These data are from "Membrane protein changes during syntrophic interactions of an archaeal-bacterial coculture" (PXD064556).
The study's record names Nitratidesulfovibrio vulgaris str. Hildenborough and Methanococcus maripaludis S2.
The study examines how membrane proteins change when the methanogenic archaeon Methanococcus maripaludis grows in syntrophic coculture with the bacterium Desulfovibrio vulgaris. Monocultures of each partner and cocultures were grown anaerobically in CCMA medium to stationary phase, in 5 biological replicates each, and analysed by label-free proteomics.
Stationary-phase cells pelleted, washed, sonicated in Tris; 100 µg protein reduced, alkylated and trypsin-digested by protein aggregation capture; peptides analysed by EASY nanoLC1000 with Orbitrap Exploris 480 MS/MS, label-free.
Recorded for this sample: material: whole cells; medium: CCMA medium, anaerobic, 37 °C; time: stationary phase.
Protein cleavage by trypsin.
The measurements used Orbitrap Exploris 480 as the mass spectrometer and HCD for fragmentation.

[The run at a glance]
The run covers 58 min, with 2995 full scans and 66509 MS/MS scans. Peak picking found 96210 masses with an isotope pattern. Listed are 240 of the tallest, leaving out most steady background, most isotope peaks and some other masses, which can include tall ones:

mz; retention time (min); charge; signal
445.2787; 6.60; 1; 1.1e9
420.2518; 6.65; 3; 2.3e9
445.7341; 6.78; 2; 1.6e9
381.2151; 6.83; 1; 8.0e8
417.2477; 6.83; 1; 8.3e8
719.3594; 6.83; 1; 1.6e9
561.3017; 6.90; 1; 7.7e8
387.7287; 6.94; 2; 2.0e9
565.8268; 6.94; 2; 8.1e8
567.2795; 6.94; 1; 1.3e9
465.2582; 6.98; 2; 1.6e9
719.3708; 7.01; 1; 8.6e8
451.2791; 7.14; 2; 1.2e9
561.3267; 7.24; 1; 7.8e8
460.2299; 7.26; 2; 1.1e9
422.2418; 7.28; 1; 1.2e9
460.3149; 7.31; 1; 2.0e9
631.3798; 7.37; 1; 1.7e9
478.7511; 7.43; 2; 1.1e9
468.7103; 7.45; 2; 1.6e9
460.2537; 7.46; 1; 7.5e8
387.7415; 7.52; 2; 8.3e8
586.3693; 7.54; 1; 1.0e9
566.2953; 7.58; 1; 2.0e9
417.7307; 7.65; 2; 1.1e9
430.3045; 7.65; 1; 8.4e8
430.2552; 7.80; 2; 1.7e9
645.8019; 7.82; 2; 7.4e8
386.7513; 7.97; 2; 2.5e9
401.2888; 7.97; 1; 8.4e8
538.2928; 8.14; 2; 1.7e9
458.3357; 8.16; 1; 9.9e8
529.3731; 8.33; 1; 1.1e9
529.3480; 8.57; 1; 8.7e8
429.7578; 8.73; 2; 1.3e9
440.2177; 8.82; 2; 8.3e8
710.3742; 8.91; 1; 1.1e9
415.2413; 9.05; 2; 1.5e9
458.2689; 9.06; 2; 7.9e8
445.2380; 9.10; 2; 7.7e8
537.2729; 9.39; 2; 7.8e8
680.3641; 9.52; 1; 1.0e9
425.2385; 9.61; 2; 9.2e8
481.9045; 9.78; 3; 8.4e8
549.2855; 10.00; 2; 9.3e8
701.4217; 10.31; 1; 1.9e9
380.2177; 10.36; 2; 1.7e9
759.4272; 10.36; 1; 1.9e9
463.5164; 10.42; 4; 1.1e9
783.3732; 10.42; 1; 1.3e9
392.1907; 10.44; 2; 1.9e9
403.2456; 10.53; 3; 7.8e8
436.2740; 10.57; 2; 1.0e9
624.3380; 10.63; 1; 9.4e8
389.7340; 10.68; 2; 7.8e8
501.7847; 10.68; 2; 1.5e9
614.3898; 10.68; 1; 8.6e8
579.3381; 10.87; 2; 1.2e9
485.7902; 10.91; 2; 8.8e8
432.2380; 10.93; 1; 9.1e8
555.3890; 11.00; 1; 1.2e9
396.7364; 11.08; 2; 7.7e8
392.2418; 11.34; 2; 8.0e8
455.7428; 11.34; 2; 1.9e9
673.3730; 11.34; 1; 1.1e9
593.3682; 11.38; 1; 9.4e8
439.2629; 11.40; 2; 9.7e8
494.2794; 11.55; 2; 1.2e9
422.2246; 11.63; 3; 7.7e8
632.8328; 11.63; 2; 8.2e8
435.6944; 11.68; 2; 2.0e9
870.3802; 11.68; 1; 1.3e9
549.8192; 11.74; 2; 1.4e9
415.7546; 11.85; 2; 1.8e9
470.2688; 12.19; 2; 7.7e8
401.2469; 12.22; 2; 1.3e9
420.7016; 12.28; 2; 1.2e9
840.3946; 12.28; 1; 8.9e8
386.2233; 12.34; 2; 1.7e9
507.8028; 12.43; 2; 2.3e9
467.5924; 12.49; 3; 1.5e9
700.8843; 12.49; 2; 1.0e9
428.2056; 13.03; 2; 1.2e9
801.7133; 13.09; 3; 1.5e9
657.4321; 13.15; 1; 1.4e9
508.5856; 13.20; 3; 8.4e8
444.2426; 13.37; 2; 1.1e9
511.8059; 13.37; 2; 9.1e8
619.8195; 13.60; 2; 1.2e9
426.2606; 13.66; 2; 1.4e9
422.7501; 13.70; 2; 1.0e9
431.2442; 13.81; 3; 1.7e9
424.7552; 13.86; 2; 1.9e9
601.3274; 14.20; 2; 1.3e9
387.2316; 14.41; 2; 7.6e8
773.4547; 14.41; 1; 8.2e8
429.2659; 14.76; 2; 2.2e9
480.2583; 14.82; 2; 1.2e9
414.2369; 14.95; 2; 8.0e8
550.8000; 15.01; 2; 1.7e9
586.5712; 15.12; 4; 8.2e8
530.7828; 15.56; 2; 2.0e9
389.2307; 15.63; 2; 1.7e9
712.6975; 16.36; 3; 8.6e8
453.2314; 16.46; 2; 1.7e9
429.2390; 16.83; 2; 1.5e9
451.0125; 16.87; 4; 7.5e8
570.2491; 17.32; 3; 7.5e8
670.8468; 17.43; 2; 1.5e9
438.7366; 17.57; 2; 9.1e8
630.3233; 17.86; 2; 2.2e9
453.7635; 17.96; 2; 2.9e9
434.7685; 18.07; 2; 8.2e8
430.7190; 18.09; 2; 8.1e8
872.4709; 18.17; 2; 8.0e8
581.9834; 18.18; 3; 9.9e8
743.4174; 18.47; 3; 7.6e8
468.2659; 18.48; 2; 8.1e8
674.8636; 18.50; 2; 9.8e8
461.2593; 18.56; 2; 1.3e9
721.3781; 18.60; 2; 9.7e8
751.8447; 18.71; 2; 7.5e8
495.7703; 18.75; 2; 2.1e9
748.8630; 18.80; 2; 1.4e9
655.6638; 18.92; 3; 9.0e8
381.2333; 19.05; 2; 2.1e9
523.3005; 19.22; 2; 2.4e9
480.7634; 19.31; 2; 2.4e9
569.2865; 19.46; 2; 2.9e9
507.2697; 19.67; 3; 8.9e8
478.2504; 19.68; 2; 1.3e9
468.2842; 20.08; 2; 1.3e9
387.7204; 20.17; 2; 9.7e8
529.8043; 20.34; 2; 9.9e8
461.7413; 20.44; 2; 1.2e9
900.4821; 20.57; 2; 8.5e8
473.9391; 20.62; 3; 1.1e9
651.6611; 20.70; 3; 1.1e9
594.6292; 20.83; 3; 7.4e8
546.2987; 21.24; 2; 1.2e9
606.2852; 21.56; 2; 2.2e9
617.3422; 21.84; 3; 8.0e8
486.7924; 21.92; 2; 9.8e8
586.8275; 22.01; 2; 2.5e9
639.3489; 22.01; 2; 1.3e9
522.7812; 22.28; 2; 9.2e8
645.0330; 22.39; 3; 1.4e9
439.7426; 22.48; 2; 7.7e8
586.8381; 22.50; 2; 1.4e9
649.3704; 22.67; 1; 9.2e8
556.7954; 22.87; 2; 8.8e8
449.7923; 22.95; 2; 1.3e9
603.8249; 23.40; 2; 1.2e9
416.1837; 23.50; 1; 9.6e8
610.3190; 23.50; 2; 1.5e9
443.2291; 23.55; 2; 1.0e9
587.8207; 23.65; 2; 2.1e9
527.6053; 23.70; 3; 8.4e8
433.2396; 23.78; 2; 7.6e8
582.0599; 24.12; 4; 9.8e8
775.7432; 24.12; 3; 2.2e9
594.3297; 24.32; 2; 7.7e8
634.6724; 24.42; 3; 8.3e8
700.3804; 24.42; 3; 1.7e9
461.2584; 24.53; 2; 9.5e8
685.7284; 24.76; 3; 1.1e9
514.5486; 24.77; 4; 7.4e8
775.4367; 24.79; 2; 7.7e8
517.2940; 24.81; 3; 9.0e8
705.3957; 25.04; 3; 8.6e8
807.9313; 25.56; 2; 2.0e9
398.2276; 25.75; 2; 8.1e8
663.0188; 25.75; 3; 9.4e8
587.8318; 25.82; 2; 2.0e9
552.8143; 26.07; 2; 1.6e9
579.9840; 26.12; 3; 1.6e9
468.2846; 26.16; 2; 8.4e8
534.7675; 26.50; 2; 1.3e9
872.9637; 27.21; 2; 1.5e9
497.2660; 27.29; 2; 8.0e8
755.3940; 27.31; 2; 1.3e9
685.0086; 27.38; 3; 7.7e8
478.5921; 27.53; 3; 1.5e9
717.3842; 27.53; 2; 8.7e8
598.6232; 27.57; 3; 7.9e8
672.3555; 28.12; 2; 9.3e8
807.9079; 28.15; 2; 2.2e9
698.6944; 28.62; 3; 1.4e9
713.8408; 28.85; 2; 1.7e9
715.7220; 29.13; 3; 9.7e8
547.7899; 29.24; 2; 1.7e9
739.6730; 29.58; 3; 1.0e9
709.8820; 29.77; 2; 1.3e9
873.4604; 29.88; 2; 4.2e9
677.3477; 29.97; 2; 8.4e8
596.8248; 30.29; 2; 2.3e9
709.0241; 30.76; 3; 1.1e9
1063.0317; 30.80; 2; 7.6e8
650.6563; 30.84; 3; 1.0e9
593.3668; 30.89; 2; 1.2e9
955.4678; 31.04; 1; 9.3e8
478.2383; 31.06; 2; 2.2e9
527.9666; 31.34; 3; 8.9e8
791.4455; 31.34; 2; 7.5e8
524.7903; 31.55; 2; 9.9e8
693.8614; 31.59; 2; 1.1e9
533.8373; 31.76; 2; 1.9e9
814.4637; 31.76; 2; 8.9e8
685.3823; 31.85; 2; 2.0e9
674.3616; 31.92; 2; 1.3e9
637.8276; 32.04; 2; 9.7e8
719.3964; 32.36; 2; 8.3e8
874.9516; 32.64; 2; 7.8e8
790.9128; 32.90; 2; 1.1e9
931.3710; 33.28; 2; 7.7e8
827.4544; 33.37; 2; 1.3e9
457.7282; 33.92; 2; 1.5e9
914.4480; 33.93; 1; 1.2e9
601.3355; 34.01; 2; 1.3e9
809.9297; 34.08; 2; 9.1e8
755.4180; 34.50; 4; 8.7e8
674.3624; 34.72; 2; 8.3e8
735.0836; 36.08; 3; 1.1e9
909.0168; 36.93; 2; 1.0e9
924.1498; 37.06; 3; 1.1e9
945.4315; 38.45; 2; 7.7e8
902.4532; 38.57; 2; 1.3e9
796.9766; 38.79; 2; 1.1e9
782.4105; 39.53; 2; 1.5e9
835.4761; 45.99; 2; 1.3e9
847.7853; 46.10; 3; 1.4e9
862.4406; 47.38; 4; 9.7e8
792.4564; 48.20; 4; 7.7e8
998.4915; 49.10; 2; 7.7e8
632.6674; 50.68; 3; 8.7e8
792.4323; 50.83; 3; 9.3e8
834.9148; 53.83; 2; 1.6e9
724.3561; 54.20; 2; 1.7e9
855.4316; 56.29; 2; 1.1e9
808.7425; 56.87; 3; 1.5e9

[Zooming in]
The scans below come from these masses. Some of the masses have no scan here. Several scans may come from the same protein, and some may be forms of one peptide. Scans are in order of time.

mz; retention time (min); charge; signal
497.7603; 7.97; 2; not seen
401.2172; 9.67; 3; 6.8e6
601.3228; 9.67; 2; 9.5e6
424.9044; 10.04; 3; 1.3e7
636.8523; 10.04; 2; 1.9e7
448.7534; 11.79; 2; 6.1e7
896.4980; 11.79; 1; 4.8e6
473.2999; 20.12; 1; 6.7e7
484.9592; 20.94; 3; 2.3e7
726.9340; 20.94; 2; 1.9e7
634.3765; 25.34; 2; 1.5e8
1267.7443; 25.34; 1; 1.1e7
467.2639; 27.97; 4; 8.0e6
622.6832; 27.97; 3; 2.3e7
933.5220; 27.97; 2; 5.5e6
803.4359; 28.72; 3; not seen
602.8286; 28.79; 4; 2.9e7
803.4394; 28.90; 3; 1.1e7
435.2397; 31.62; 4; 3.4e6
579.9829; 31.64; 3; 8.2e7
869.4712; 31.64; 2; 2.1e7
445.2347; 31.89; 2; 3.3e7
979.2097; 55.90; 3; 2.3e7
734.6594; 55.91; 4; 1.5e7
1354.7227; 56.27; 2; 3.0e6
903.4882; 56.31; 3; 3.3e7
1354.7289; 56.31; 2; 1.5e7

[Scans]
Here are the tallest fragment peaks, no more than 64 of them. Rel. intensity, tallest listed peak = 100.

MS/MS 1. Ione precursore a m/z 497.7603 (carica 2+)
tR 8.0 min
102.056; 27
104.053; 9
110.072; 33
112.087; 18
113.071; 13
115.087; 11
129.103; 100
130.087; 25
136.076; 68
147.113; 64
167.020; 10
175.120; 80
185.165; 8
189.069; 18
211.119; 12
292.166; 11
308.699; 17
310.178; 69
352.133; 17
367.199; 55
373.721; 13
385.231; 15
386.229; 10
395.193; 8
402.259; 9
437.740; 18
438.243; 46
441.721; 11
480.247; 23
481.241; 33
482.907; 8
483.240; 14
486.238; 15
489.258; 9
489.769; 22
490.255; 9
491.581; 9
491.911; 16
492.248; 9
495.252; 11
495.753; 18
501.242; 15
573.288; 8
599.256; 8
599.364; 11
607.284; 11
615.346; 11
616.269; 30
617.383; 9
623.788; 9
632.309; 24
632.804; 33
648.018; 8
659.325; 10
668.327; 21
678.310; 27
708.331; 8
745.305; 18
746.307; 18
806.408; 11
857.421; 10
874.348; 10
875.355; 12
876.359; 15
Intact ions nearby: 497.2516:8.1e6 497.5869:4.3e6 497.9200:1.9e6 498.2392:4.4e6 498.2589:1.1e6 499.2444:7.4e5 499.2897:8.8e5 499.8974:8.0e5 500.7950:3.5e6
Rank 1: no reliable match

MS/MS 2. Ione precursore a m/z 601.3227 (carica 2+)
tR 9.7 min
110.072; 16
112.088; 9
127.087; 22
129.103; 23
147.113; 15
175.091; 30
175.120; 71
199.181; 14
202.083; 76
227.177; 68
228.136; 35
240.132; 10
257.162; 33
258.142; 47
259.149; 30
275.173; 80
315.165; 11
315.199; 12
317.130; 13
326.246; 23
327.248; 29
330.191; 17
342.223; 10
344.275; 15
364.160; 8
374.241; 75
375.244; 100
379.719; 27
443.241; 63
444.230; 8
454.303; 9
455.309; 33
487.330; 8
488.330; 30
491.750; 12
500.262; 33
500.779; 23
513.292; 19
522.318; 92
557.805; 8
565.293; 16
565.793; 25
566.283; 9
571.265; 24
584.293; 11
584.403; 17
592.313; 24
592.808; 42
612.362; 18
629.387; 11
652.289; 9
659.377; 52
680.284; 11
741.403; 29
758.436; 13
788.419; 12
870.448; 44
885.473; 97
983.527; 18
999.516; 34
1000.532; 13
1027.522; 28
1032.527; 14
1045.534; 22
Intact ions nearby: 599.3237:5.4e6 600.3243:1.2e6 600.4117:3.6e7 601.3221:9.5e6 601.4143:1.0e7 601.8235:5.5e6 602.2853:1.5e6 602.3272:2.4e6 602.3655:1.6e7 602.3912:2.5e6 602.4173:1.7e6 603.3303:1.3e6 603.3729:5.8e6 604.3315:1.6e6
Rank 1: SNIEEVQARR
Conf.: 99%
Peaks accounted for: 175.120 (y1); 629.387 (y5); 315.199 (y5^2); 758.436 (y6); 379.719 (y6^2); 500.779 (y8^2); 557.805 (y9^2); 202.083 (b2); 315.165 (b3); 1027.522 (b9); 513.292 (y4-17); 612.362 (y5-17); 741.403 (y6-17); 870.448 (y7-17); 983.527 (y8-17); 592.313 (prec-18^2); 592.808 (prec-17^2); 112.088 (imm. R-17)

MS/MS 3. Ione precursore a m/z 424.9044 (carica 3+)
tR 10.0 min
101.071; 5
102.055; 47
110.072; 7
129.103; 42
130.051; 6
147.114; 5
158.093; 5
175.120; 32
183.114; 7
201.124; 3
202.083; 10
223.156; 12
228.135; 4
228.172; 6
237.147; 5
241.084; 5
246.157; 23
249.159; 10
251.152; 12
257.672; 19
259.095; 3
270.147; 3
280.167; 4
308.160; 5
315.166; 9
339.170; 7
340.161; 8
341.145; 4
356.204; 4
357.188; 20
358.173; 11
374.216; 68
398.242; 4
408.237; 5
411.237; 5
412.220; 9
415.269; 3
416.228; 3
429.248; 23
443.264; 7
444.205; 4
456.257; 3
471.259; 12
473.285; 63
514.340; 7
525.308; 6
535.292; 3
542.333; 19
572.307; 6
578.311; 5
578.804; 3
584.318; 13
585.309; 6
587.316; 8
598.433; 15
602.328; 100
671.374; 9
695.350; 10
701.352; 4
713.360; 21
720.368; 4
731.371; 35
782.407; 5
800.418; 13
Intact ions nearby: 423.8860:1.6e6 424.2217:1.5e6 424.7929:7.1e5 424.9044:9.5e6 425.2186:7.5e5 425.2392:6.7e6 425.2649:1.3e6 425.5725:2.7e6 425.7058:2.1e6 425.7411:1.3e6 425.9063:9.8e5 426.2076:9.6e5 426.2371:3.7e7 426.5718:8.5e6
Rank 1: VKSNIEEVQAR
Conf.: 99%
Peaks accounted for: 175.120 (y1); 246.157 (y2); 374.216 (y3); 473.285 (y4); 237.147 (y4^2); 602.328 (y5); 731.371 (y6); 587.316 (y10^2); 228.172 (b2); 429.248 (b4); 542.333 (b5); 671.374 (b6); 800.418 (b7); 158.093 (y1-17); 356.204 (y3-18); 357.188 (y3-17); 456.257 (y4-17); 584.318 (y5-18); 713.360 (y6-18); 578.311 (y10-18^2); 578.804 (y10-17^2); 411.237 (b4-18); 412.220 (b4-17); 525.308 (b5-17); 782.407 (b7-18); 514.340 (a5); 202.083 (internal SN); 228.135 (internal NI); 241.084 (internal EE-18); 259.095 (internal EE); 315.166 (internal SNI); 443.264 (internal KSNI); 101.071 (imm. Q); 102.055 (imm. E)

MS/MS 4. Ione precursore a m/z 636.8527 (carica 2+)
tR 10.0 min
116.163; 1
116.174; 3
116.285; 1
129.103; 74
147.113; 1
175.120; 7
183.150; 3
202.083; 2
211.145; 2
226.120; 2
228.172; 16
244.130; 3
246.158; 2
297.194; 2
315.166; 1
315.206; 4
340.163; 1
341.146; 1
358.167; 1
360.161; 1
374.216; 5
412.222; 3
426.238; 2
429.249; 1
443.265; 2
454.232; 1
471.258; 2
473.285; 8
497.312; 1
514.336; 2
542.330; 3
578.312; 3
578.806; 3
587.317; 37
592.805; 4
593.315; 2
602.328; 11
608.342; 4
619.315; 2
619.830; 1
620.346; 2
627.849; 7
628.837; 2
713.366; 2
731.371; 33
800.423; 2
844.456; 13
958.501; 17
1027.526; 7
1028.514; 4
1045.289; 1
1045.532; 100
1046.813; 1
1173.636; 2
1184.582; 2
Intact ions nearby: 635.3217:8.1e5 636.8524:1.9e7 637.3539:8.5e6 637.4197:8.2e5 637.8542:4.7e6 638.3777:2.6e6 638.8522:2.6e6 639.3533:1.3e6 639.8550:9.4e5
The same neutral mass as scan 3, in a different charge state and at about the same time. Recurring here: that scan's b7, y1, y2, y3, y4, y5, y6 and y10^2.
Rank 1: VKSNIEEVQAR
Conf.: 99%
Peaks accounted for: 175.120 (y1); 246.158 (y2); 374.216 (y3); 473.285 (y4); 602.328 (y5); 731.371 (y6); 844.456 (y7); 958.501 (y8); 1045.532 (y9); 1173.636 (y10); 587.317 (y10^2); 228.172 (b2); 315.206 (b3); 429.249 (b4); 542.330 (b5); 800.423 (b7); 713.366 (y6-18); 1028.514 (y9-17); 578.312 (y10-18^2); 578.806 (y10-17^2); 211.145 (b2-17); 297.194 (b3-18); 412.222 (b4-17); 514.336 (a5); 627.849 (prec-18^2); 202.083 (internal SN); 315.166 (internal SNI); 443.265 (internal KSNI)

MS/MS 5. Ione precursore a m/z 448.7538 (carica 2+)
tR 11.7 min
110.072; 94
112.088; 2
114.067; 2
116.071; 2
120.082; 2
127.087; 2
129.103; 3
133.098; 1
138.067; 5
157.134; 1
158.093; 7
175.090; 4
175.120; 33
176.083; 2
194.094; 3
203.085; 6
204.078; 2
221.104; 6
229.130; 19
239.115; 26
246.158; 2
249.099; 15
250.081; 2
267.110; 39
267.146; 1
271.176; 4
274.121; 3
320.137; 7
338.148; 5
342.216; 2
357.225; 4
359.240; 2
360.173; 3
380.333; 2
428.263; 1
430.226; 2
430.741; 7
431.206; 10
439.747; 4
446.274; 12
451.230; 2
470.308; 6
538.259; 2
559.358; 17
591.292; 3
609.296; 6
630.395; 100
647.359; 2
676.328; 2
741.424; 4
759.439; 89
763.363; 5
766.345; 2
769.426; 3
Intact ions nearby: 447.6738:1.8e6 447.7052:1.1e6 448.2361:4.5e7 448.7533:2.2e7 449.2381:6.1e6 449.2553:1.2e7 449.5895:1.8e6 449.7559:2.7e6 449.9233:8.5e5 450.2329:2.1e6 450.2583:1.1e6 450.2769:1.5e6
Rank 1: HEALSALR
Conf.: 99%
Peaks accounted for: 175.120 (y1); 359.240 (y3); 446.274 (y4); 559.358 (y5); 630.395 (y6); 759.439 (y7); 267.110 (b2); 338.148 (b3); 451.230 (b4); 538.259 (b5); 609.296 (b6); 158.093 (y1-17); 271.176 (y2-17); 342.216 (y3-17); 428.263 (y4-18); 741.424 (y7-18); 249.099 (b2-18); 320.137 (b3-18); 591.292 (b6-18); 239.115 (a2); 439.747 (prec-18^2); 110.072 (imm. H); 112.088 (imm. R-17)
Probably co-isolated: RSLILSDEEKR [z=3] - 357.225 (b3); 470.308 (b4); 676.328 (y5); 763.363 (y6)

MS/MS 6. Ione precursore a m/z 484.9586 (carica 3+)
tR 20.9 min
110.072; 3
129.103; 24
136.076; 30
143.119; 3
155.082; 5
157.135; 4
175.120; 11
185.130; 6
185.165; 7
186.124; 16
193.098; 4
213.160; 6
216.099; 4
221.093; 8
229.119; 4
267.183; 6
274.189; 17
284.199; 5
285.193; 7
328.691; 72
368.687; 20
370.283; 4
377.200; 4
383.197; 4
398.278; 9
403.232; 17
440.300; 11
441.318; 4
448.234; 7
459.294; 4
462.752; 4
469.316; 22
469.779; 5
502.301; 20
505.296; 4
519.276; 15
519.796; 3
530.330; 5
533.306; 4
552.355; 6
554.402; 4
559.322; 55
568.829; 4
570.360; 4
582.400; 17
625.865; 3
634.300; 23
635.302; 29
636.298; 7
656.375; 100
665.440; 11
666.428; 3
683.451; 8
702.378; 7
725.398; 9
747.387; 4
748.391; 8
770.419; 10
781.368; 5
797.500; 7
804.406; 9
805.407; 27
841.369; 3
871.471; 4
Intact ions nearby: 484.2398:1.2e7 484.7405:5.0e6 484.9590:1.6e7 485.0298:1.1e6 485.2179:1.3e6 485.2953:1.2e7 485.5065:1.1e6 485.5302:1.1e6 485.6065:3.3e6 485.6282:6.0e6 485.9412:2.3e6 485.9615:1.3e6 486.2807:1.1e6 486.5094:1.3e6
Rank 1: GKVIALTNPGVEVR
Conf.: 99%
Peaks accounted for: 175.120 (y1); 274.189 (y2); 403.232 (y3); 502.301 (y4); 559.322 (y5); 656.375 (y6); 328.691 (y6^2); 770.419 (y7); 871.471 (y8); 186.124 (b2); 285.193 (b3); 398.278 (b4); 469.316 (b5); 582.400 (b6); 683.451 (b7); 377.200 (y7-17^2); 625.865 (y12-17^2); 267.183 (b3-18); 665.440 (b7-18); 666.428 (b7-17); 370.283 (a4); 441.318 (a5); 554.402 (a6); 155.082 (internal PG); 157.135 (internal IA-28); 185.130 (internal IA); 185.165 (internal VI-28); 213.160 (internal VI); 216.099 (internal TN); 229.119 (internal VE); 284.199 (internal VIA); 383.197 (internal PGVE)
Probably co-isolated: YGIDAAAMR [z=2] - 221.093 (b2); 448.234 (y4); 519.276 (y5); 634.300 (y6); 747.387 (y7); 804.406 (y8)

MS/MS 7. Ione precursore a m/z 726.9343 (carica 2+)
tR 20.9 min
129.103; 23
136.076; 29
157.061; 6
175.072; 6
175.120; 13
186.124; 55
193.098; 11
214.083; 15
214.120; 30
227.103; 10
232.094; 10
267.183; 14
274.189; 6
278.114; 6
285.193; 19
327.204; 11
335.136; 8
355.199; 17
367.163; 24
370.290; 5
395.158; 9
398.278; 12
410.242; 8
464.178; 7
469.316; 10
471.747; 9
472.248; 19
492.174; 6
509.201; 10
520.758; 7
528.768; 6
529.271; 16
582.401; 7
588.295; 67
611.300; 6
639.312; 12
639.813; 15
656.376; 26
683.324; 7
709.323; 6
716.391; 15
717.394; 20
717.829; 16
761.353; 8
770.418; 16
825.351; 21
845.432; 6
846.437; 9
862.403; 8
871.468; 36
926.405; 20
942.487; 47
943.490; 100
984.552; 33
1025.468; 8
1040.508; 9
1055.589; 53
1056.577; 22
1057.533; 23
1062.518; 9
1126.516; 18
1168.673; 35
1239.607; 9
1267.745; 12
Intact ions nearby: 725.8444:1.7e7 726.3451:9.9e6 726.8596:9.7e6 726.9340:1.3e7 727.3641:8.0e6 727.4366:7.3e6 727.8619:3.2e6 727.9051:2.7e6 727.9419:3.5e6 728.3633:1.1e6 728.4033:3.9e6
Same neutral mass as scan 6, in a different charge state and at about the same time. The peaks in common include scan 6's b4, b5, b6, y1, y2, y6, y7 and y8.
Rank 1: GKVIALTNPGVEVR
Conf.: 99%
Peaks accounted for: 175.120 (y1); 274.189 (y2); 656.376 (y6); 770.418 (y7); 871.468 (y8); 984.552 (y9); 1055.589 (y10); 1168.673 (y11); 1267.745 (y12); 186.124 (b2); 285.193 (b3); 398.278 (b4); 469.316 (b5); 582.401 (b6); 267.183 (b3-18)

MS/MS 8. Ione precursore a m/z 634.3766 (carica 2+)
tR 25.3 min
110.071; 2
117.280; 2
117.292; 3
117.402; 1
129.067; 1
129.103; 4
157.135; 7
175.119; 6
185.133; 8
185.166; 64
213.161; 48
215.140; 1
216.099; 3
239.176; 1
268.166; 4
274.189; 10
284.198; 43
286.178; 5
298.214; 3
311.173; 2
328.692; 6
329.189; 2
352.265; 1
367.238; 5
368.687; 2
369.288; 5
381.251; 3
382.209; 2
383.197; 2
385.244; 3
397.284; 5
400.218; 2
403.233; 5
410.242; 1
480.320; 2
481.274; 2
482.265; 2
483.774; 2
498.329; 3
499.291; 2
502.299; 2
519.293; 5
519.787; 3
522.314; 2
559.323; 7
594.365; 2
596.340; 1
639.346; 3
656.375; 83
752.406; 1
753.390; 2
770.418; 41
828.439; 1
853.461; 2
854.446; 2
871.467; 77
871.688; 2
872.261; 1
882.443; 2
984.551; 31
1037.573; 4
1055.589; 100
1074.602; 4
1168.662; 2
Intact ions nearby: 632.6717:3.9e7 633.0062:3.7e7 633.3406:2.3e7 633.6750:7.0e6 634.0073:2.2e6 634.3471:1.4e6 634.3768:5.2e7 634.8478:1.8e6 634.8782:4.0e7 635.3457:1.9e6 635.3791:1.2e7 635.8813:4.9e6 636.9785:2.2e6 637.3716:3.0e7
Against scan 6, this peptide measures about 185.12 Da lighter. The peaks in common include scan 6's y2, y3, y4, y5, y6, y6^2, y7 and y8. Shifted by that mass: that scan's b4 to 213.161 (b2 here), b5 to 284.198 (b3 here), b6 to 397.284 (b4 here), b7 to 498.329 (b5 here).
Rank 1: VIALTNPGVEVR
Conf.: 99%
Peaks accounted for: 175.119 (y1); 274.189 (y2); 403.233 (y3); 502.299 (y4); 559.323 (y5); 656.375 (y6); 328.692 (y6^2); 770.418 (y7); 871.467 (y8); 984.551 (y9); 1055.589 (y10); 213.161 (b2); 284.198 (b3); 397.284 (b4); 498.329 (b5); 639.346 (y6-17); 752.406 (y7-18); 753.390 (y7-17); 853.461 (y8-18); 854.446 (y8-17); 483.774 (y9-18^2); 1037.573 (y10-18); 519.293 (y10-18^2); 519.787 (y10-17^2); 480.320 (b5-18); 594.365 (b6-18); 185.166 (a2); 369.288 (a4); 215.140 (internal LT); 216.099 (internal TN); 268.166 (internal ALT-18); 286.178 (internal ALT); 298.214 (internal IAL); 383.197 (internal PGVE); 400.218 (internal ALTN); 482.265 (internal PGVEV)

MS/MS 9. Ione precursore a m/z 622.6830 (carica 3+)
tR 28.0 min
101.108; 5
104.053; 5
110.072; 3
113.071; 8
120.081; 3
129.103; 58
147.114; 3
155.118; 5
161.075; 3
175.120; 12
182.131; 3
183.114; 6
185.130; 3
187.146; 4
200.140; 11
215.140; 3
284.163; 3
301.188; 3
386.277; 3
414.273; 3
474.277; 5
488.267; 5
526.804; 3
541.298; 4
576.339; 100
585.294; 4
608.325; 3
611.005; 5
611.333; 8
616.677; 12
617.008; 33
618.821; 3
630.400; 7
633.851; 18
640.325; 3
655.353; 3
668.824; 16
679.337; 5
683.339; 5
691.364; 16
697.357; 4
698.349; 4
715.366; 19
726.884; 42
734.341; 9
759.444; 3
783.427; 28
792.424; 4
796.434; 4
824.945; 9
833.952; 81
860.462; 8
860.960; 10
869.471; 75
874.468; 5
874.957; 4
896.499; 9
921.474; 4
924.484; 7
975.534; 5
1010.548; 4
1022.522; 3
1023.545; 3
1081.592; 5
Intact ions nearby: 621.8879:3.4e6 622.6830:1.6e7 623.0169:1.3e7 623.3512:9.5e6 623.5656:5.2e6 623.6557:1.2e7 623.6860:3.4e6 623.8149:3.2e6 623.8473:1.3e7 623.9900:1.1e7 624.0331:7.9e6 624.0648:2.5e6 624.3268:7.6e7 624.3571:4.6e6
Compared with scan 5, the neutral mass is about 969.53 Da heavier. Shared peaks include that scan's y1, y6 and y7.
Rank 1: KATLADDVRHEALSALR
Conf.: 99%
Peaks accounted for: 175.120 (y1); 630.400 (y6); 759.444 (y7); 896.499 (y8); 526.804 (y9^2); 576.339 (y10^2); 633.851 (y11^2); 691.364 (y12^2); 726.884 (y13^2); 783.427 (y14^2); 833.952 (y15^2); 869.471 (y16^2); 200.140 (b2); 301.188 (b3); 414.273 (b4); 715.366 (b7); 618.821 (b11^2); 824.945 (y15-18^2); 860.462 (y16-18^2); 860.960 (y16-17^2); 182.131 (b2-18); 183.114 (b2-17); 284.163 (b3-17); 697.357 (b7-18); 101.108 (a1); 386.277 (a4); 616.677 (prec-18^3); 617.008 (prec-17^3); 185.130 (internal LA); 187.146 (internal TL-28); 215.140 (internal TL); 110.072 (imm. H)

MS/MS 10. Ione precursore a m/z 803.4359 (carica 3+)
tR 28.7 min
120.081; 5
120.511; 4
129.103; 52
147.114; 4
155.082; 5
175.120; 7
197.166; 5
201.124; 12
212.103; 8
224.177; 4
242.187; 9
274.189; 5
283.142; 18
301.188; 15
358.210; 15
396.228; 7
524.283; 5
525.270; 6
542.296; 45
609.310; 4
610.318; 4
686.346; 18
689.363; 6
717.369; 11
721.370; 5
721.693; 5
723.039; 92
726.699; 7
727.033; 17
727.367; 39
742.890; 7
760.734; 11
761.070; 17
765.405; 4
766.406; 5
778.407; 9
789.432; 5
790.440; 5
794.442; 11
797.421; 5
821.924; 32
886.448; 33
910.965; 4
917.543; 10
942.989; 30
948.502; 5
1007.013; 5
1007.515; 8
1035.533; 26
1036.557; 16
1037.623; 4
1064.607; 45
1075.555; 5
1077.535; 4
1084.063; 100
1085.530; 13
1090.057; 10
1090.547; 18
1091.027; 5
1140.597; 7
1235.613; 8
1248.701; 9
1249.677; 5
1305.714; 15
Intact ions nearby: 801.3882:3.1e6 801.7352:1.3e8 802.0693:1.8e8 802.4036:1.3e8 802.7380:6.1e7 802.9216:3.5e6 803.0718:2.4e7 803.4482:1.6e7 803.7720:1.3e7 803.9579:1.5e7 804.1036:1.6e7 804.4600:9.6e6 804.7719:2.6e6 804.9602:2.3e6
Rank 1: KLPGQLESALPGMRDEAQQLAR
Conf.: 99%
Peaks accounted for: 175.120 (y1); 609.310 (y10^2); 686.346 (y12^2); 742.890 (y13^2); 778.407 (y14^2); 821.924 (y15^2); 886.448 (y16^2); 942.989 (y17^2); 1007.013 (y18^2); 1035.533 (y19^2); 1084.063 (y20^2); 723.039 (y20^3); 1140.597 (y21^2); 760.734 (y21^3); 242.187 (b2); 797.421 (b15^2); 224.177 (b2-18); 283.142 (internal PGQ); 396.228 (internal LPGQ); 525.270 (internal PGQLE); 761.070 (y21^3 iso1); 1007.515 (y18^2 iso1)

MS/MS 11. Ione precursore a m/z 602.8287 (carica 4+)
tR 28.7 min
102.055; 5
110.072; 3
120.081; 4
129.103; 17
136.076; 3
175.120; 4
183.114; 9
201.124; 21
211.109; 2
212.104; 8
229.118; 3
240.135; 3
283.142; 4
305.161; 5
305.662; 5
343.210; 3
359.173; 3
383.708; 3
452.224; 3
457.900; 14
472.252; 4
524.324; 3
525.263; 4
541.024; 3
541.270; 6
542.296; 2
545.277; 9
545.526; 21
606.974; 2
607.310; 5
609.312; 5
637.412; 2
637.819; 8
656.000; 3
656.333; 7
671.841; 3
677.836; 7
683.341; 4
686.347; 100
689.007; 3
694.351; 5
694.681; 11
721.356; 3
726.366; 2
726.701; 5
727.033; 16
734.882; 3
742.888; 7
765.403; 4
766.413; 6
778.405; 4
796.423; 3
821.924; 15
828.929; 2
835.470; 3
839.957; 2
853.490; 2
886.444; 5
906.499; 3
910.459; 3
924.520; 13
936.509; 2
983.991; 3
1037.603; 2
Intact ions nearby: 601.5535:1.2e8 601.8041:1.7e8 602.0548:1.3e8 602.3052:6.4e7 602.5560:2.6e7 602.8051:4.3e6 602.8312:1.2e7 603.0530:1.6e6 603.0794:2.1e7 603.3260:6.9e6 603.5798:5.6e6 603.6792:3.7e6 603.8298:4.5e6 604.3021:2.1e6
The same neutral mass as scan 10, at another charge and at about the same time. Recurring here: scan 10's y1, y10^2, y12^2, y13^2, y14^2, y15^2 and y16^2.
Rank 1: KLPGQLESALPGMRDEAQQLAR
Conf.: 90%
Peaks accounted for: 175.120 (y1); 609.312 (y10^2); 637.819 (y11^2); 686.347 (y12^2); 457.900 (y12^3); 742.888 (y13^2); 778.405 (y14^2); 821.924 (y15^2); 886.444 (y16^2); 524.324 (b5); 637.412 (b6); 853.490 (b8); 924.520 (b9); 1037.603 (b10); 677.836 (y12-17^2); 835.470 (b8-18); 283.142 (internal PGQ); 102.055 (imm. E)

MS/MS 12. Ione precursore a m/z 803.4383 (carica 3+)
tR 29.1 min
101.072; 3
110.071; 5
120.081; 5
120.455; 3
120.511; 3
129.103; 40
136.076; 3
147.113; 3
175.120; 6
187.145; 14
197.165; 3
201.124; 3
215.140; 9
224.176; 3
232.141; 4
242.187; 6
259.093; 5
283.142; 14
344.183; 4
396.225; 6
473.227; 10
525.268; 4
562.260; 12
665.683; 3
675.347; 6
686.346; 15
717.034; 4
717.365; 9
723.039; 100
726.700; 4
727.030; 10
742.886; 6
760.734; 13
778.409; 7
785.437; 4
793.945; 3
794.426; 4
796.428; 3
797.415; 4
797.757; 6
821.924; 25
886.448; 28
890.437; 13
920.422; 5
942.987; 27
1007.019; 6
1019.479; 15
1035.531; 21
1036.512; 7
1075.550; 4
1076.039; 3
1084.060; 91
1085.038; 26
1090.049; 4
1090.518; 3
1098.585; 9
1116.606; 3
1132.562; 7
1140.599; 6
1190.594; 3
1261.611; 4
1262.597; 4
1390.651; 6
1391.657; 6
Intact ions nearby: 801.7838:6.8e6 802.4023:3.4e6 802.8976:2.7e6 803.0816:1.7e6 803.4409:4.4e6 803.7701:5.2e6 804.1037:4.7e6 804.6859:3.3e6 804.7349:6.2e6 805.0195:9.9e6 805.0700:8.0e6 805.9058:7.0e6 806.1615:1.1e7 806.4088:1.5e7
Same precursor as scan 10 and at about the same time. Recurring here: that scan's y16^2, y17^2, y18^2, y19^2, y20^2, y20^3, y21^2 and y21^3.
Rank 1: KLPGQLESALPGMRDEAQQLAR
Conf.: 99%
Peaks accounted for: 175.120 (y1); 686.346 (y12^2); 742.886 (y13^2); 778.409 (y14^2); 821.924 (y15^2); 886.448 (y16^2); 942.987 (y17^2); 1007.019 (y18^2); 1035.531 (y19^2); 1084.060 (y20^2); 723.039 (y20^3); 1140.599 (y21^2); 760.734 (y21^3); 242.187 (b2); 1075.550 (y20-17^2); 224.176 (b2-18); 797.757 (prec-17^3); 283.142 (internal PGQ); 396.225 (internal LPGQ); 525.268 (internal PGQLE); 101.072 (imm. Q)
Probably co-isolated: TIEEIESQISQDGR [z=2] - 215.140 (b2); 232.141 (y2); 344.183 (b3); 473.227 (b4); 562.260 (y5); 675.347 (y6); 890.437 (y8); 1019.479 (y9); 1132.562 (y10); 1261.611 (y11); 1390.651 (y12)

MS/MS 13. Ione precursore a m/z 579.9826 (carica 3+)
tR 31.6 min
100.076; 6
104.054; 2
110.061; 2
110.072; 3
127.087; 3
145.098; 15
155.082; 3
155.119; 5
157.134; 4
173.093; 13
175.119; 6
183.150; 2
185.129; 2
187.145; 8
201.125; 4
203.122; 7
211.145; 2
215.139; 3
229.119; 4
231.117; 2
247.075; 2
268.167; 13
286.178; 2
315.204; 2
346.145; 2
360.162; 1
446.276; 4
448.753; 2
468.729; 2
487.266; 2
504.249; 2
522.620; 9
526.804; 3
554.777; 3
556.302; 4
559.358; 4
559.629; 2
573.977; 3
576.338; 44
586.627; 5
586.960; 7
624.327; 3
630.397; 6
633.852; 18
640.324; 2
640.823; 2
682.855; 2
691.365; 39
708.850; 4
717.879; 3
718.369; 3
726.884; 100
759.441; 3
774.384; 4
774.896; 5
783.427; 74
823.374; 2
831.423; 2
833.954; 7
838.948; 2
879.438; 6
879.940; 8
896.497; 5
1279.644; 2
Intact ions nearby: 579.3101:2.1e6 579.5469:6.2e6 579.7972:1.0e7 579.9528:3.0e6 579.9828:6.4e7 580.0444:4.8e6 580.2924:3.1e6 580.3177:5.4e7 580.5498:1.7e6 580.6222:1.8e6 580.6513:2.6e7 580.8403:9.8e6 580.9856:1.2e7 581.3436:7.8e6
Relative to scan 9, the neutral mass is about 128.10 Da lighter. The peaks in common include that scan's y8, y9^2, y10^2, y11^2, y12^2, y13^2, y14^2 and y15^2. Shifted by that mass, divided by the ion's charge: scan 9's b3 to 173.093 (b2 here), b4 to 286.178 (b3 here), b11^2 to 554.777 (b10^2 here).
Rank 1: ATLADDVRHEALSALR
Conf.: 99%
Peaks accounted for: 175.119 (y1); 446.276 (y4); 559.358 (y5); 630.397 (y6); 759.441 (y7); 896.497 (y8); 448.753 (y8^2); 526.804 (y9^2); 576.338 (y10^2); 633.852 (y11^2); 691.365 (y12^2); 726.884 (y13^2); 783.427 (y14^2); 522.620 (y14^3); 833.954 (y15^2); 556.302 (y15^3); 173.093 (b2); 286.178 (b3); 554.777 (b10^2); 682.855 (y12-17^2); 717.879 (y13-18^2); 718.369 (y13-17^2); 155.082 (b2-18); 268.167 (b3-18); 145.098 (a2); 573.977 (prec-18^3); 157.134 (internal LA-28); 185.129 (internal LA); 187.145 (internal TL-28); 201.125 (internal LS); 215.139 (internal TL); 110.072 (imm. H)

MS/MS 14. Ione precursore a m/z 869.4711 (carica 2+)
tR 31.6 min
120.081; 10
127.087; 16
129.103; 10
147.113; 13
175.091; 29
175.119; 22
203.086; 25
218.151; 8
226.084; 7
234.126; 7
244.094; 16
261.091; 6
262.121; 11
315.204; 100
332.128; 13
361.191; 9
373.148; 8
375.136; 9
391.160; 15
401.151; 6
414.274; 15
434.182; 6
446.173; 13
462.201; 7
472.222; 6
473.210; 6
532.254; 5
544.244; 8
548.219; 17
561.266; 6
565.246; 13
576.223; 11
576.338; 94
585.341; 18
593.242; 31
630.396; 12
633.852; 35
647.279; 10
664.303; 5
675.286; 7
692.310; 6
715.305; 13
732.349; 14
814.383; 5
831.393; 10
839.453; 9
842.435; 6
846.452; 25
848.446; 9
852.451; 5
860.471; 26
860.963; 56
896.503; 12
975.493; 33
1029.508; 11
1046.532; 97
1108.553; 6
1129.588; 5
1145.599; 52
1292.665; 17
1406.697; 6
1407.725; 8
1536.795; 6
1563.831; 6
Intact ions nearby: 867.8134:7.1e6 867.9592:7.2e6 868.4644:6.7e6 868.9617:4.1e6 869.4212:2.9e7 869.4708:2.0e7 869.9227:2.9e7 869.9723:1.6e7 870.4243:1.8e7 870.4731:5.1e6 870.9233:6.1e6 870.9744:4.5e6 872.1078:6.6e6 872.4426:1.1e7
The same neutral mass as scan 13, at another charge and at about the same time. The peaks in common include scan 13's y1, y6, y8, y10^2 and y11^2.
Rank 1: ATLADDVRHEALSALR
Conf.: 90%
Peaks accounted for: 175.119 (y1); 630.396 (y6); 896.503 (y8); 576.338 (y10^2); 633.852 (y11^2); 842.435 (b8); 1108.553 (b10); 1292.665 (b12); 1563.831 (b15); 860.471 (prec-18^2); 860.963 (prec-17^2)
Probably co-isolated: AMENFVAENFGNVPAK [z=2] - 147.113 (y1); 203.086 (b2); 218.151 (y2); 315.204 (y3); 332.128 (b3); 414.274 (y4); 446.173 (b4); 585.341 (y6); 593.242 (b5); 692.310 (b6); 846.452 (y8); 975.493 (y9); 1046.532 (y10); 1145.599 (y11)

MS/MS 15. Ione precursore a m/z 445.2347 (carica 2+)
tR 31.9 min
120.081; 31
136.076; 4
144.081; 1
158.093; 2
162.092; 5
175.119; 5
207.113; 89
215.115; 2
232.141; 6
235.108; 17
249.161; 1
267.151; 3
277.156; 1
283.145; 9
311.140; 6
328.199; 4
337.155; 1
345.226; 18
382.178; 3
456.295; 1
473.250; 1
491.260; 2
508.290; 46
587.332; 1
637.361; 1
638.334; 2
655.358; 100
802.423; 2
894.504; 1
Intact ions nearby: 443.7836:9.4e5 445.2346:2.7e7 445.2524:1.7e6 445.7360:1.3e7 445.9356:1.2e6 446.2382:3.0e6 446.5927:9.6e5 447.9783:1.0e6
Rank 1: SFFYLGR
Conf.: 99%
Peaks accounted for: 175.119 (y1); 232.141 (y2); 345.226 (y3); 508.290 (y4); 655.358 (y5); 802.423 (y6); 235.108 (b2); 382.178 (b3); 158.093 (y1-17); 215.115 (y2-17); 328.199 (y3-17); 491.260 (y4-17); 638.334 (y5-17); 207.113 (a2); 249.161 (internal YL-28); 277.156 (internal YL); 283.145 (internal FY-28); 311.140 (internal FY); 120.081 (imm. F); 136.076 (imm. Y)

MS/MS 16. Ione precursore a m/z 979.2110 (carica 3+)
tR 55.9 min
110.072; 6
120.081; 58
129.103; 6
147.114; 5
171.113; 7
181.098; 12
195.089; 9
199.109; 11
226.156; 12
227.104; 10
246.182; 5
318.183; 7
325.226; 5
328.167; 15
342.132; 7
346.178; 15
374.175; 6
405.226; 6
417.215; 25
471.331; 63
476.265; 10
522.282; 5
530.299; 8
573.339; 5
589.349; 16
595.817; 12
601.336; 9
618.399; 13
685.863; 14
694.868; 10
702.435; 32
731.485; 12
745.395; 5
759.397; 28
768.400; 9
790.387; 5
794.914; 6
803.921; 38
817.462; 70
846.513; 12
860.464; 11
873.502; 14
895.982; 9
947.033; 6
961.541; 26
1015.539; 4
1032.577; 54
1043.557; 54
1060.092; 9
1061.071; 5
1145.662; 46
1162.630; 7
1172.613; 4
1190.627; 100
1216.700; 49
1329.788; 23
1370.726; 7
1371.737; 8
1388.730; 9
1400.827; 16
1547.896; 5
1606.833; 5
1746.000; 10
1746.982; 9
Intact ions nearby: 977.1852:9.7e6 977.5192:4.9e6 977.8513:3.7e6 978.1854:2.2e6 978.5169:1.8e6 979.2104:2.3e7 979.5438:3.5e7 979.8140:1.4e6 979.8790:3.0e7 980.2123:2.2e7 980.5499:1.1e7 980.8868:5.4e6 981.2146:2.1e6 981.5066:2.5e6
Rank 1: HGPIALIDPEFPTFALALADDLFPKVK
Conf.: 99%
Peaks accounted for: 147.114 (y1); 246.182 (y2); 471.331 (y4); 618.399 (y5); 731.485 (y6); 846.513 (y7); 961.541 (y8); 1032.577 (y9); 1145.662 (y10); 573.339 (y10^2); 1216.700 (y11); 1329.788 (y12); 1400.827 (y13); 1547.896 (y14); 1746.000 (y16); 873.502 (y16^2); 947.033 (y17^2); 1060.092 (y19^2); 195.089 (b2); 405.226 (b4); 476.265 (b5); 589.349 (b6); 702.435 (b7); 817.462 (b8); 1043.557 (b10); 522.282 (b10^2); 1190.627 (b11); 595.817 (b11^2); 1388.730 (b13); 694.868 (b13^2); 768.400 (b14^2); 1606.833 (b15); 803.921 (b15^2); 860.464 (b16^2); 895.982 (b17^2); 129.103 (y1-18); 1172.613 (b11-18); 1370.726 (b13-18); 685.863 (b13-18^2); 759.397 (b14-18^2); 794.914 (b15-18^2); 1162.630 (a11); 171.113 (internal PT-28); 181.098 (internal PT-18); 199.109 (internal PT); 226.156 (internal PK); 227.104 (internal PE); 325.226 (internal PKV); 328.167 (internal FPT-18); 342.132 (internal DPE); 346.178 (internal FPT); 374.175 (internal PEF); 417.215 (internal PTFA); 530.299 (internal PTFAL); 601.336 (internal PTFALA); 110.072 (imm. H); 120.081 (imm. F); 1371.737 (b13-18 iso1)

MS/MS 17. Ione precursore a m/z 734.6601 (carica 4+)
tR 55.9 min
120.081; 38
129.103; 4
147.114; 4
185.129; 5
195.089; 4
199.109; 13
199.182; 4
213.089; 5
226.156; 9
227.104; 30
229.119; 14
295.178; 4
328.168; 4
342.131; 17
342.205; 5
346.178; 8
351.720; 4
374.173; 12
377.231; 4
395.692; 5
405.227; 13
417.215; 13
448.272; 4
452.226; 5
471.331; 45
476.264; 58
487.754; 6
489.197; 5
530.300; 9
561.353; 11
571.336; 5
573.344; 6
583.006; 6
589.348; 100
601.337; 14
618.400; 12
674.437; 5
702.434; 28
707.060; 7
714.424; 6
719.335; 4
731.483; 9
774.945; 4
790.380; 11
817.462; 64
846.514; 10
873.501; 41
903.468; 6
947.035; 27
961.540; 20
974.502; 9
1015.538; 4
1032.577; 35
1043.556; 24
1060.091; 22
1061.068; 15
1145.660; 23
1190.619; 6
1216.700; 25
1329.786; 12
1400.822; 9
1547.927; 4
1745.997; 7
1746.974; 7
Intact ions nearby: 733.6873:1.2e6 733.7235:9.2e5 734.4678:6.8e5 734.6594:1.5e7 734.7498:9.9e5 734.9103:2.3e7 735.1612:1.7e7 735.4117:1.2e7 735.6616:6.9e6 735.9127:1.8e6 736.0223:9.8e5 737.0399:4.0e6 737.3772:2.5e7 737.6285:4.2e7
Same neutral mass as scan 16, in a different charge state and at about the same time. The peaks in common include scan 16's y10, y11, y12, y13, y16, y16^2, y17^2 and y19^2.
Rank 1: HGPIALIDPEFPTFALALADDLFPKVK
Conf.: 99%
Peaks accounted for: 147.114 (y1); 471.331 (y4); 618.400 (y5); 731.483 (y6); 846.514 (y7); 961.540 (y8); 1032.577 (y9); 1145.660 (y10); 1216.700 (y11); 1329.786 (y12); 1400.822 (y13); 1745.997 (y16); 873.501 (y16^2); 947.035 (y17^2); 1060.091 (y19^2); 707.060 (y19^3); 195.089 (b2); 405.227 (b4); 476.264 (b5); 589.348 (b6); 295.178 (b6^2); 702.434 (b7); 351.720 (b7^2); 817.462 (b8); 1043.556 (b10); 1190.619 (b11); 129.103 (y1-18); 571.336 (b6-18); 377.231 (a4); 448.272 (a5); 561.353 (a6); 674.437 (a7); 185.129 (internal IA); 199.109 (internal PT); 213.089 (internal DP); 226.156 (internal PK); 227.104 (internal PE); 229.119 (internal ID); 328.168 (internal FPT-18); 342.131 (internal DPE); 342.205 (internal LID); 346.178 (internal FPT); 374.173 (internal PEF); 417.215 (internal PTFA); 489.197 (internal DPEF); 530.300 (internal PTFAL); 601.337 (internal PTFALA); 120.081 (imm. F)

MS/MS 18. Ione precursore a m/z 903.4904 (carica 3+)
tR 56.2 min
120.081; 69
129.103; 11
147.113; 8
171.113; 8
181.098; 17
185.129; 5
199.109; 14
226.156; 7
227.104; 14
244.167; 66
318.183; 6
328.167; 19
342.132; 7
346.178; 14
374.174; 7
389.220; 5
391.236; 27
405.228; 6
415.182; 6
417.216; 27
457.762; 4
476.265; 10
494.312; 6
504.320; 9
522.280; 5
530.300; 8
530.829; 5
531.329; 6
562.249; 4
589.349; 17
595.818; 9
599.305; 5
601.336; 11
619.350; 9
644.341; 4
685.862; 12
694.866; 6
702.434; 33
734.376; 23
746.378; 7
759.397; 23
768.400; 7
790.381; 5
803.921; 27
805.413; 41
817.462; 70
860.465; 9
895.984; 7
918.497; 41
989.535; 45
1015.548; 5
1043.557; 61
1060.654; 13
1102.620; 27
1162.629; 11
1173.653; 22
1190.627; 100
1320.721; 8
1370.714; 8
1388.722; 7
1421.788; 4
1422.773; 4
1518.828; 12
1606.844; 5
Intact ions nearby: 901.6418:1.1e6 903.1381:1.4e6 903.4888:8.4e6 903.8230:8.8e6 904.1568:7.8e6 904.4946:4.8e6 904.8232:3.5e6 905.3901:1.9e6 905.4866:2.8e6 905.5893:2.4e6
Compared with scan 16, the neutral mass is about 227.16 Da lighter. The peaks in common include that scan's b13, b13^2, b14^2, b15, b15^2, b16^2, b17^2 and y1. Moved by the same mass: that scan's y4 to 244.167 (y2 here), y5 to 391.236 (y3 here), y6 to 504.320 (y4 here), y7 to 619.350 (y5 here), y8 to 734.376 (y6 here).
Rank 1: HGPIALIDPEFPTFALALADDLFPK
Conf.: 99%
Peaks accounted for: 147.113 (y1); 244.167 (y2); 391.236 (y3); 504.320 (y4); 619.350 (y5); 734.376 (y6); 805.413 (y7); 918.497 (y8); 989.535 (y9); 1102.620 (y10); 1173.653 (y11); 1320.721 (y12); 1421.788 (y13); 1518.828 (y14); 405.228 (b4); 476.265 (b5); 589.349 (b6); 702.434 (b7); 817.462 (b8); 457.762 (b9^2); 1043.557 (b10); 522.280 (b10^2); 1190.627 (b11); 595.818 (b11^2); 644.341 (b12^2); 1388.722 (b13); 694.866 (b13^2); 768.400 (b14^2); 1606.844 (b15); 803.921 (b15^2); 860.465 (b16^2); 895.984 (b17^2); 129.103 (y1-18); 226.156 (y2-18); 601.336 (y5-18); 1370.714 (b13-18); 685.862 (b13-18^2); 759.397 (b14-18^2); 1162.629 (a11); 171.113 (internal PT-28); 181.098 (internal PT-18); 185.129 (internal IA); 199.109 (internal PT); 227.104 (internal PE); 328.167 (internal FPT-18); 342.132 (internal DPE); 346.178 (internal FPT); 374.174 (internal PEF); 415.182 (internal LADD); 417.216 (internal PTFA); 530.300 (internal PTFAL); 120.081 (imm. F)

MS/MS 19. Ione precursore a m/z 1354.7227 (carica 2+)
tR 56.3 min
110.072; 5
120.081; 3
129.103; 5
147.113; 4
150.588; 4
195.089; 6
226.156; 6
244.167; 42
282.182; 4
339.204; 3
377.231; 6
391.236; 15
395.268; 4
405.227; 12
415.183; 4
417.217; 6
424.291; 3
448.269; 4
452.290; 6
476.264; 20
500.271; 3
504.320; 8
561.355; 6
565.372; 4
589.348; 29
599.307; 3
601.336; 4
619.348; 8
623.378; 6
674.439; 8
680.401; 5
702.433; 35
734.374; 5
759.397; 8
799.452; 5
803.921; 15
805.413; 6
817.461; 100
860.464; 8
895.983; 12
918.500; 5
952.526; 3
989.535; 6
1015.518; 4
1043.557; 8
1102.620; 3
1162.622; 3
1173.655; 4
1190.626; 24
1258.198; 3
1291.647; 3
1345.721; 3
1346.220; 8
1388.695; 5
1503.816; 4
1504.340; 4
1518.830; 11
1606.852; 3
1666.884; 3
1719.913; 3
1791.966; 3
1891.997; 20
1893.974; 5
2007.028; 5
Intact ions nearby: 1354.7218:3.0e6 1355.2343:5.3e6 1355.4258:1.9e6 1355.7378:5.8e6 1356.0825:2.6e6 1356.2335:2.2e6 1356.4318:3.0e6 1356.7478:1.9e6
The same neutral mass as scan 18, at another charge and at about the same time. The peaks in common include that scan's y5, y6, y7, y8, y9, y10, y11 and y14.
Rank 1: HGPIALIDPEFPTFALALADDLFPK
Conf.: 99%
Peaks accounted for: 147.113 (y1); 244.167 (y2); 391.236 (y3); 504.320 (y4); 619.348 (y5); 734.374 (y6); 805.413 (y7); 918.500 (y8); 989.535 (y9); 1102.620 (y10); 1173.655 (y11); 1518.830 (y14); 1891.997 (y17); 2007.028 (y18); 195.089 (b2); 405.227 (b4); 476.264 (b5); 589.348 (b6); 702.433 (b7); 817.461 (b8); 1043.557 (b10); 1190.626 (b11); 803.921 (b15^2); 1719.913 (b16); 860.464 (b16^2); 895.983 (b17^2); 952.526 (b18^2); 129.103 (y1-18); 226.156 (y2-18); 601.336 (y5-18); 799.452 (b8-18); 759.397 (b14-18^2); 377.231 (a4); 448.269 (a5); 561.355 (a6); 674.439 (a7); 1345.721 (prec-18^2); 1346.220 (prec-17^2); 282.182 (internal PIA); 339.204 (internal GPIA); 395.268 (internal PIAL); 415.183 (internal LADD); 417.217 (internal PTFA); 623.378 (internal PIALID); 110.072 (imm. H); 120.081 (imm. F)

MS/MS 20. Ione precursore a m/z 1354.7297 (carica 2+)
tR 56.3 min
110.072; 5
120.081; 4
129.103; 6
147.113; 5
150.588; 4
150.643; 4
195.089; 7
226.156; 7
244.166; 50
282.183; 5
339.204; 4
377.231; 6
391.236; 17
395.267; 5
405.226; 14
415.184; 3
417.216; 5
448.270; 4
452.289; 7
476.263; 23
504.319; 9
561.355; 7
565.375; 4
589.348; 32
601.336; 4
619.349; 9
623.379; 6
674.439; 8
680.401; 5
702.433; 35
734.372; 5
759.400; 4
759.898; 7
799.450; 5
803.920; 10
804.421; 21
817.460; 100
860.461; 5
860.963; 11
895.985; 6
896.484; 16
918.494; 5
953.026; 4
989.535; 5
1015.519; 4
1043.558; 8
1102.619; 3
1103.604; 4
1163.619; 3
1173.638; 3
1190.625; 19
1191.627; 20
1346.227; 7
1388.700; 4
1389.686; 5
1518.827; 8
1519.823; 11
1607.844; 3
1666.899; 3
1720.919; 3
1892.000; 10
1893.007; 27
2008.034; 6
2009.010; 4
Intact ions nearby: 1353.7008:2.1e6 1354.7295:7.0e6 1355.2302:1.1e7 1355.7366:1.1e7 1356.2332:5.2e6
Same neutral mass as scan 18, in a different charge state and at about the same time. Recurring here: that scan's y3, y4, y5, y6, y8, y9, y10 and y14.
Rank 1: HGPIALIDPEFPTFALALADDLFPK
Conf.: 99%
Peaks accounted for: 147.113 (y1); 244.166 (y2); 391.236 (y3); 504.319 (y4); 619.349 (y5); 734.372 (y6); 918.494 (y8); 989.535 (y9); 1102.619 (y10); 1518.827 (y14); 1892.000 (y17); 195.089 (b2); 405.226 (b4); 476.263 (b5); 589.348 (b6); 702.433 (b7); 817.460 (b8); 1043.558 (b10); 1190.625 (b11); 803.920 (b15^2); 860.461 (b16^2); 895.985 (b17^2); 129.103 (y1-18); 226.156 (y2-18); 601.336 (y5-18); 799.450 (b8-18); 759.400 (b14-18^2); 377.231 (a4); 448.270 (a5); 561.355 (a6); 674.439 (a7); 282.183 (internal PIA); 339.204 (internal GPIA); 395.267 (internal PIAL); 415.184 (internal LADD); 417.216 (internal PTFA); 623.379 (internal PIALID); 110.072 (imm. H); 120.081 (imm. F); 1191.627 (b11 iso1); 1519.823 (y14 iso1)

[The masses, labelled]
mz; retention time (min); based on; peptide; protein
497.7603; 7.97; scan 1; not assigned; -
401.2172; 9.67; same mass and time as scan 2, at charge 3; SNIEEVQARR; glmS
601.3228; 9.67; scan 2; SNIEEVQARR; glmS
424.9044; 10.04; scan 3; VKSNIEEVQAR; glmS
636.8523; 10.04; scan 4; VKSNIEEVQAR; glmS
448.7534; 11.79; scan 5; HEALSALR; glmS
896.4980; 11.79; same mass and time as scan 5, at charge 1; HEALSALR; glmS
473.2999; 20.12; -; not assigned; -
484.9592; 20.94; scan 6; GKVIALTNPGVEVR; glmS
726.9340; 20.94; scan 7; GKVIALTNPGVEVR; glmS
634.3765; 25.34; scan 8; VIALTNPGVEVR; glmS
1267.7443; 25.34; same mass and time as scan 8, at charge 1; VIALTNPGVEVR; glmS
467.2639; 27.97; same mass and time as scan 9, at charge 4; KATLADDVRHEALSALR; glmS
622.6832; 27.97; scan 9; KATLADDVRHEALSALR; glmS
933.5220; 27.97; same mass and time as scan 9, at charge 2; KATLADDVRHEALSALR; glmS
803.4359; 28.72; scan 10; KLPGQLESALPGMRDEAQQLAR; glmS
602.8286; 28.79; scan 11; KLPGQLESALPGMRDEAQQLAR; glmS
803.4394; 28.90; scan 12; KLPGQLESALPGMRDEAQQLAR; glmS
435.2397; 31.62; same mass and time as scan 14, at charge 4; ATLADDVRHEALSALR; glmS
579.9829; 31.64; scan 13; ATLADDVRHEALSALR; glmS
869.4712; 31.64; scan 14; ATLADDVRHEALSALR; glmS
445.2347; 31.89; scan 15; SFFYLGR; glmS
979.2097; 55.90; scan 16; HGPIALIDPEFPTFALALADDLFPKVK; glmS
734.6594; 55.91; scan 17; HGPIALIDPEFPTFALALADDLFPKVK; glmS
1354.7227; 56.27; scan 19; HGPIALIDPEFPTFALALADDLFPK; glmS
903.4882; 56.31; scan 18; HGPIALIDPEFPTFALALADDLFPK; glmS
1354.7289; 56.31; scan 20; HGPIALIDPEFPTFALALADDLFPK; glmS

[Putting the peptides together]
- Scans 2, 3, 4, 5, 6, 7, 8, 9, 10, 11, 12, 13, 14, 15, 16, 17, 18, 19 and 20: 11 peptides of Glutamine--fructose-6-phosphate aminotransferase [isomerizing] (glmS, Q726F2, Nitratidesulfovibrio vulgaris). These scans cover residues 423-461, 468-474 and 506-556 of its 607 residues.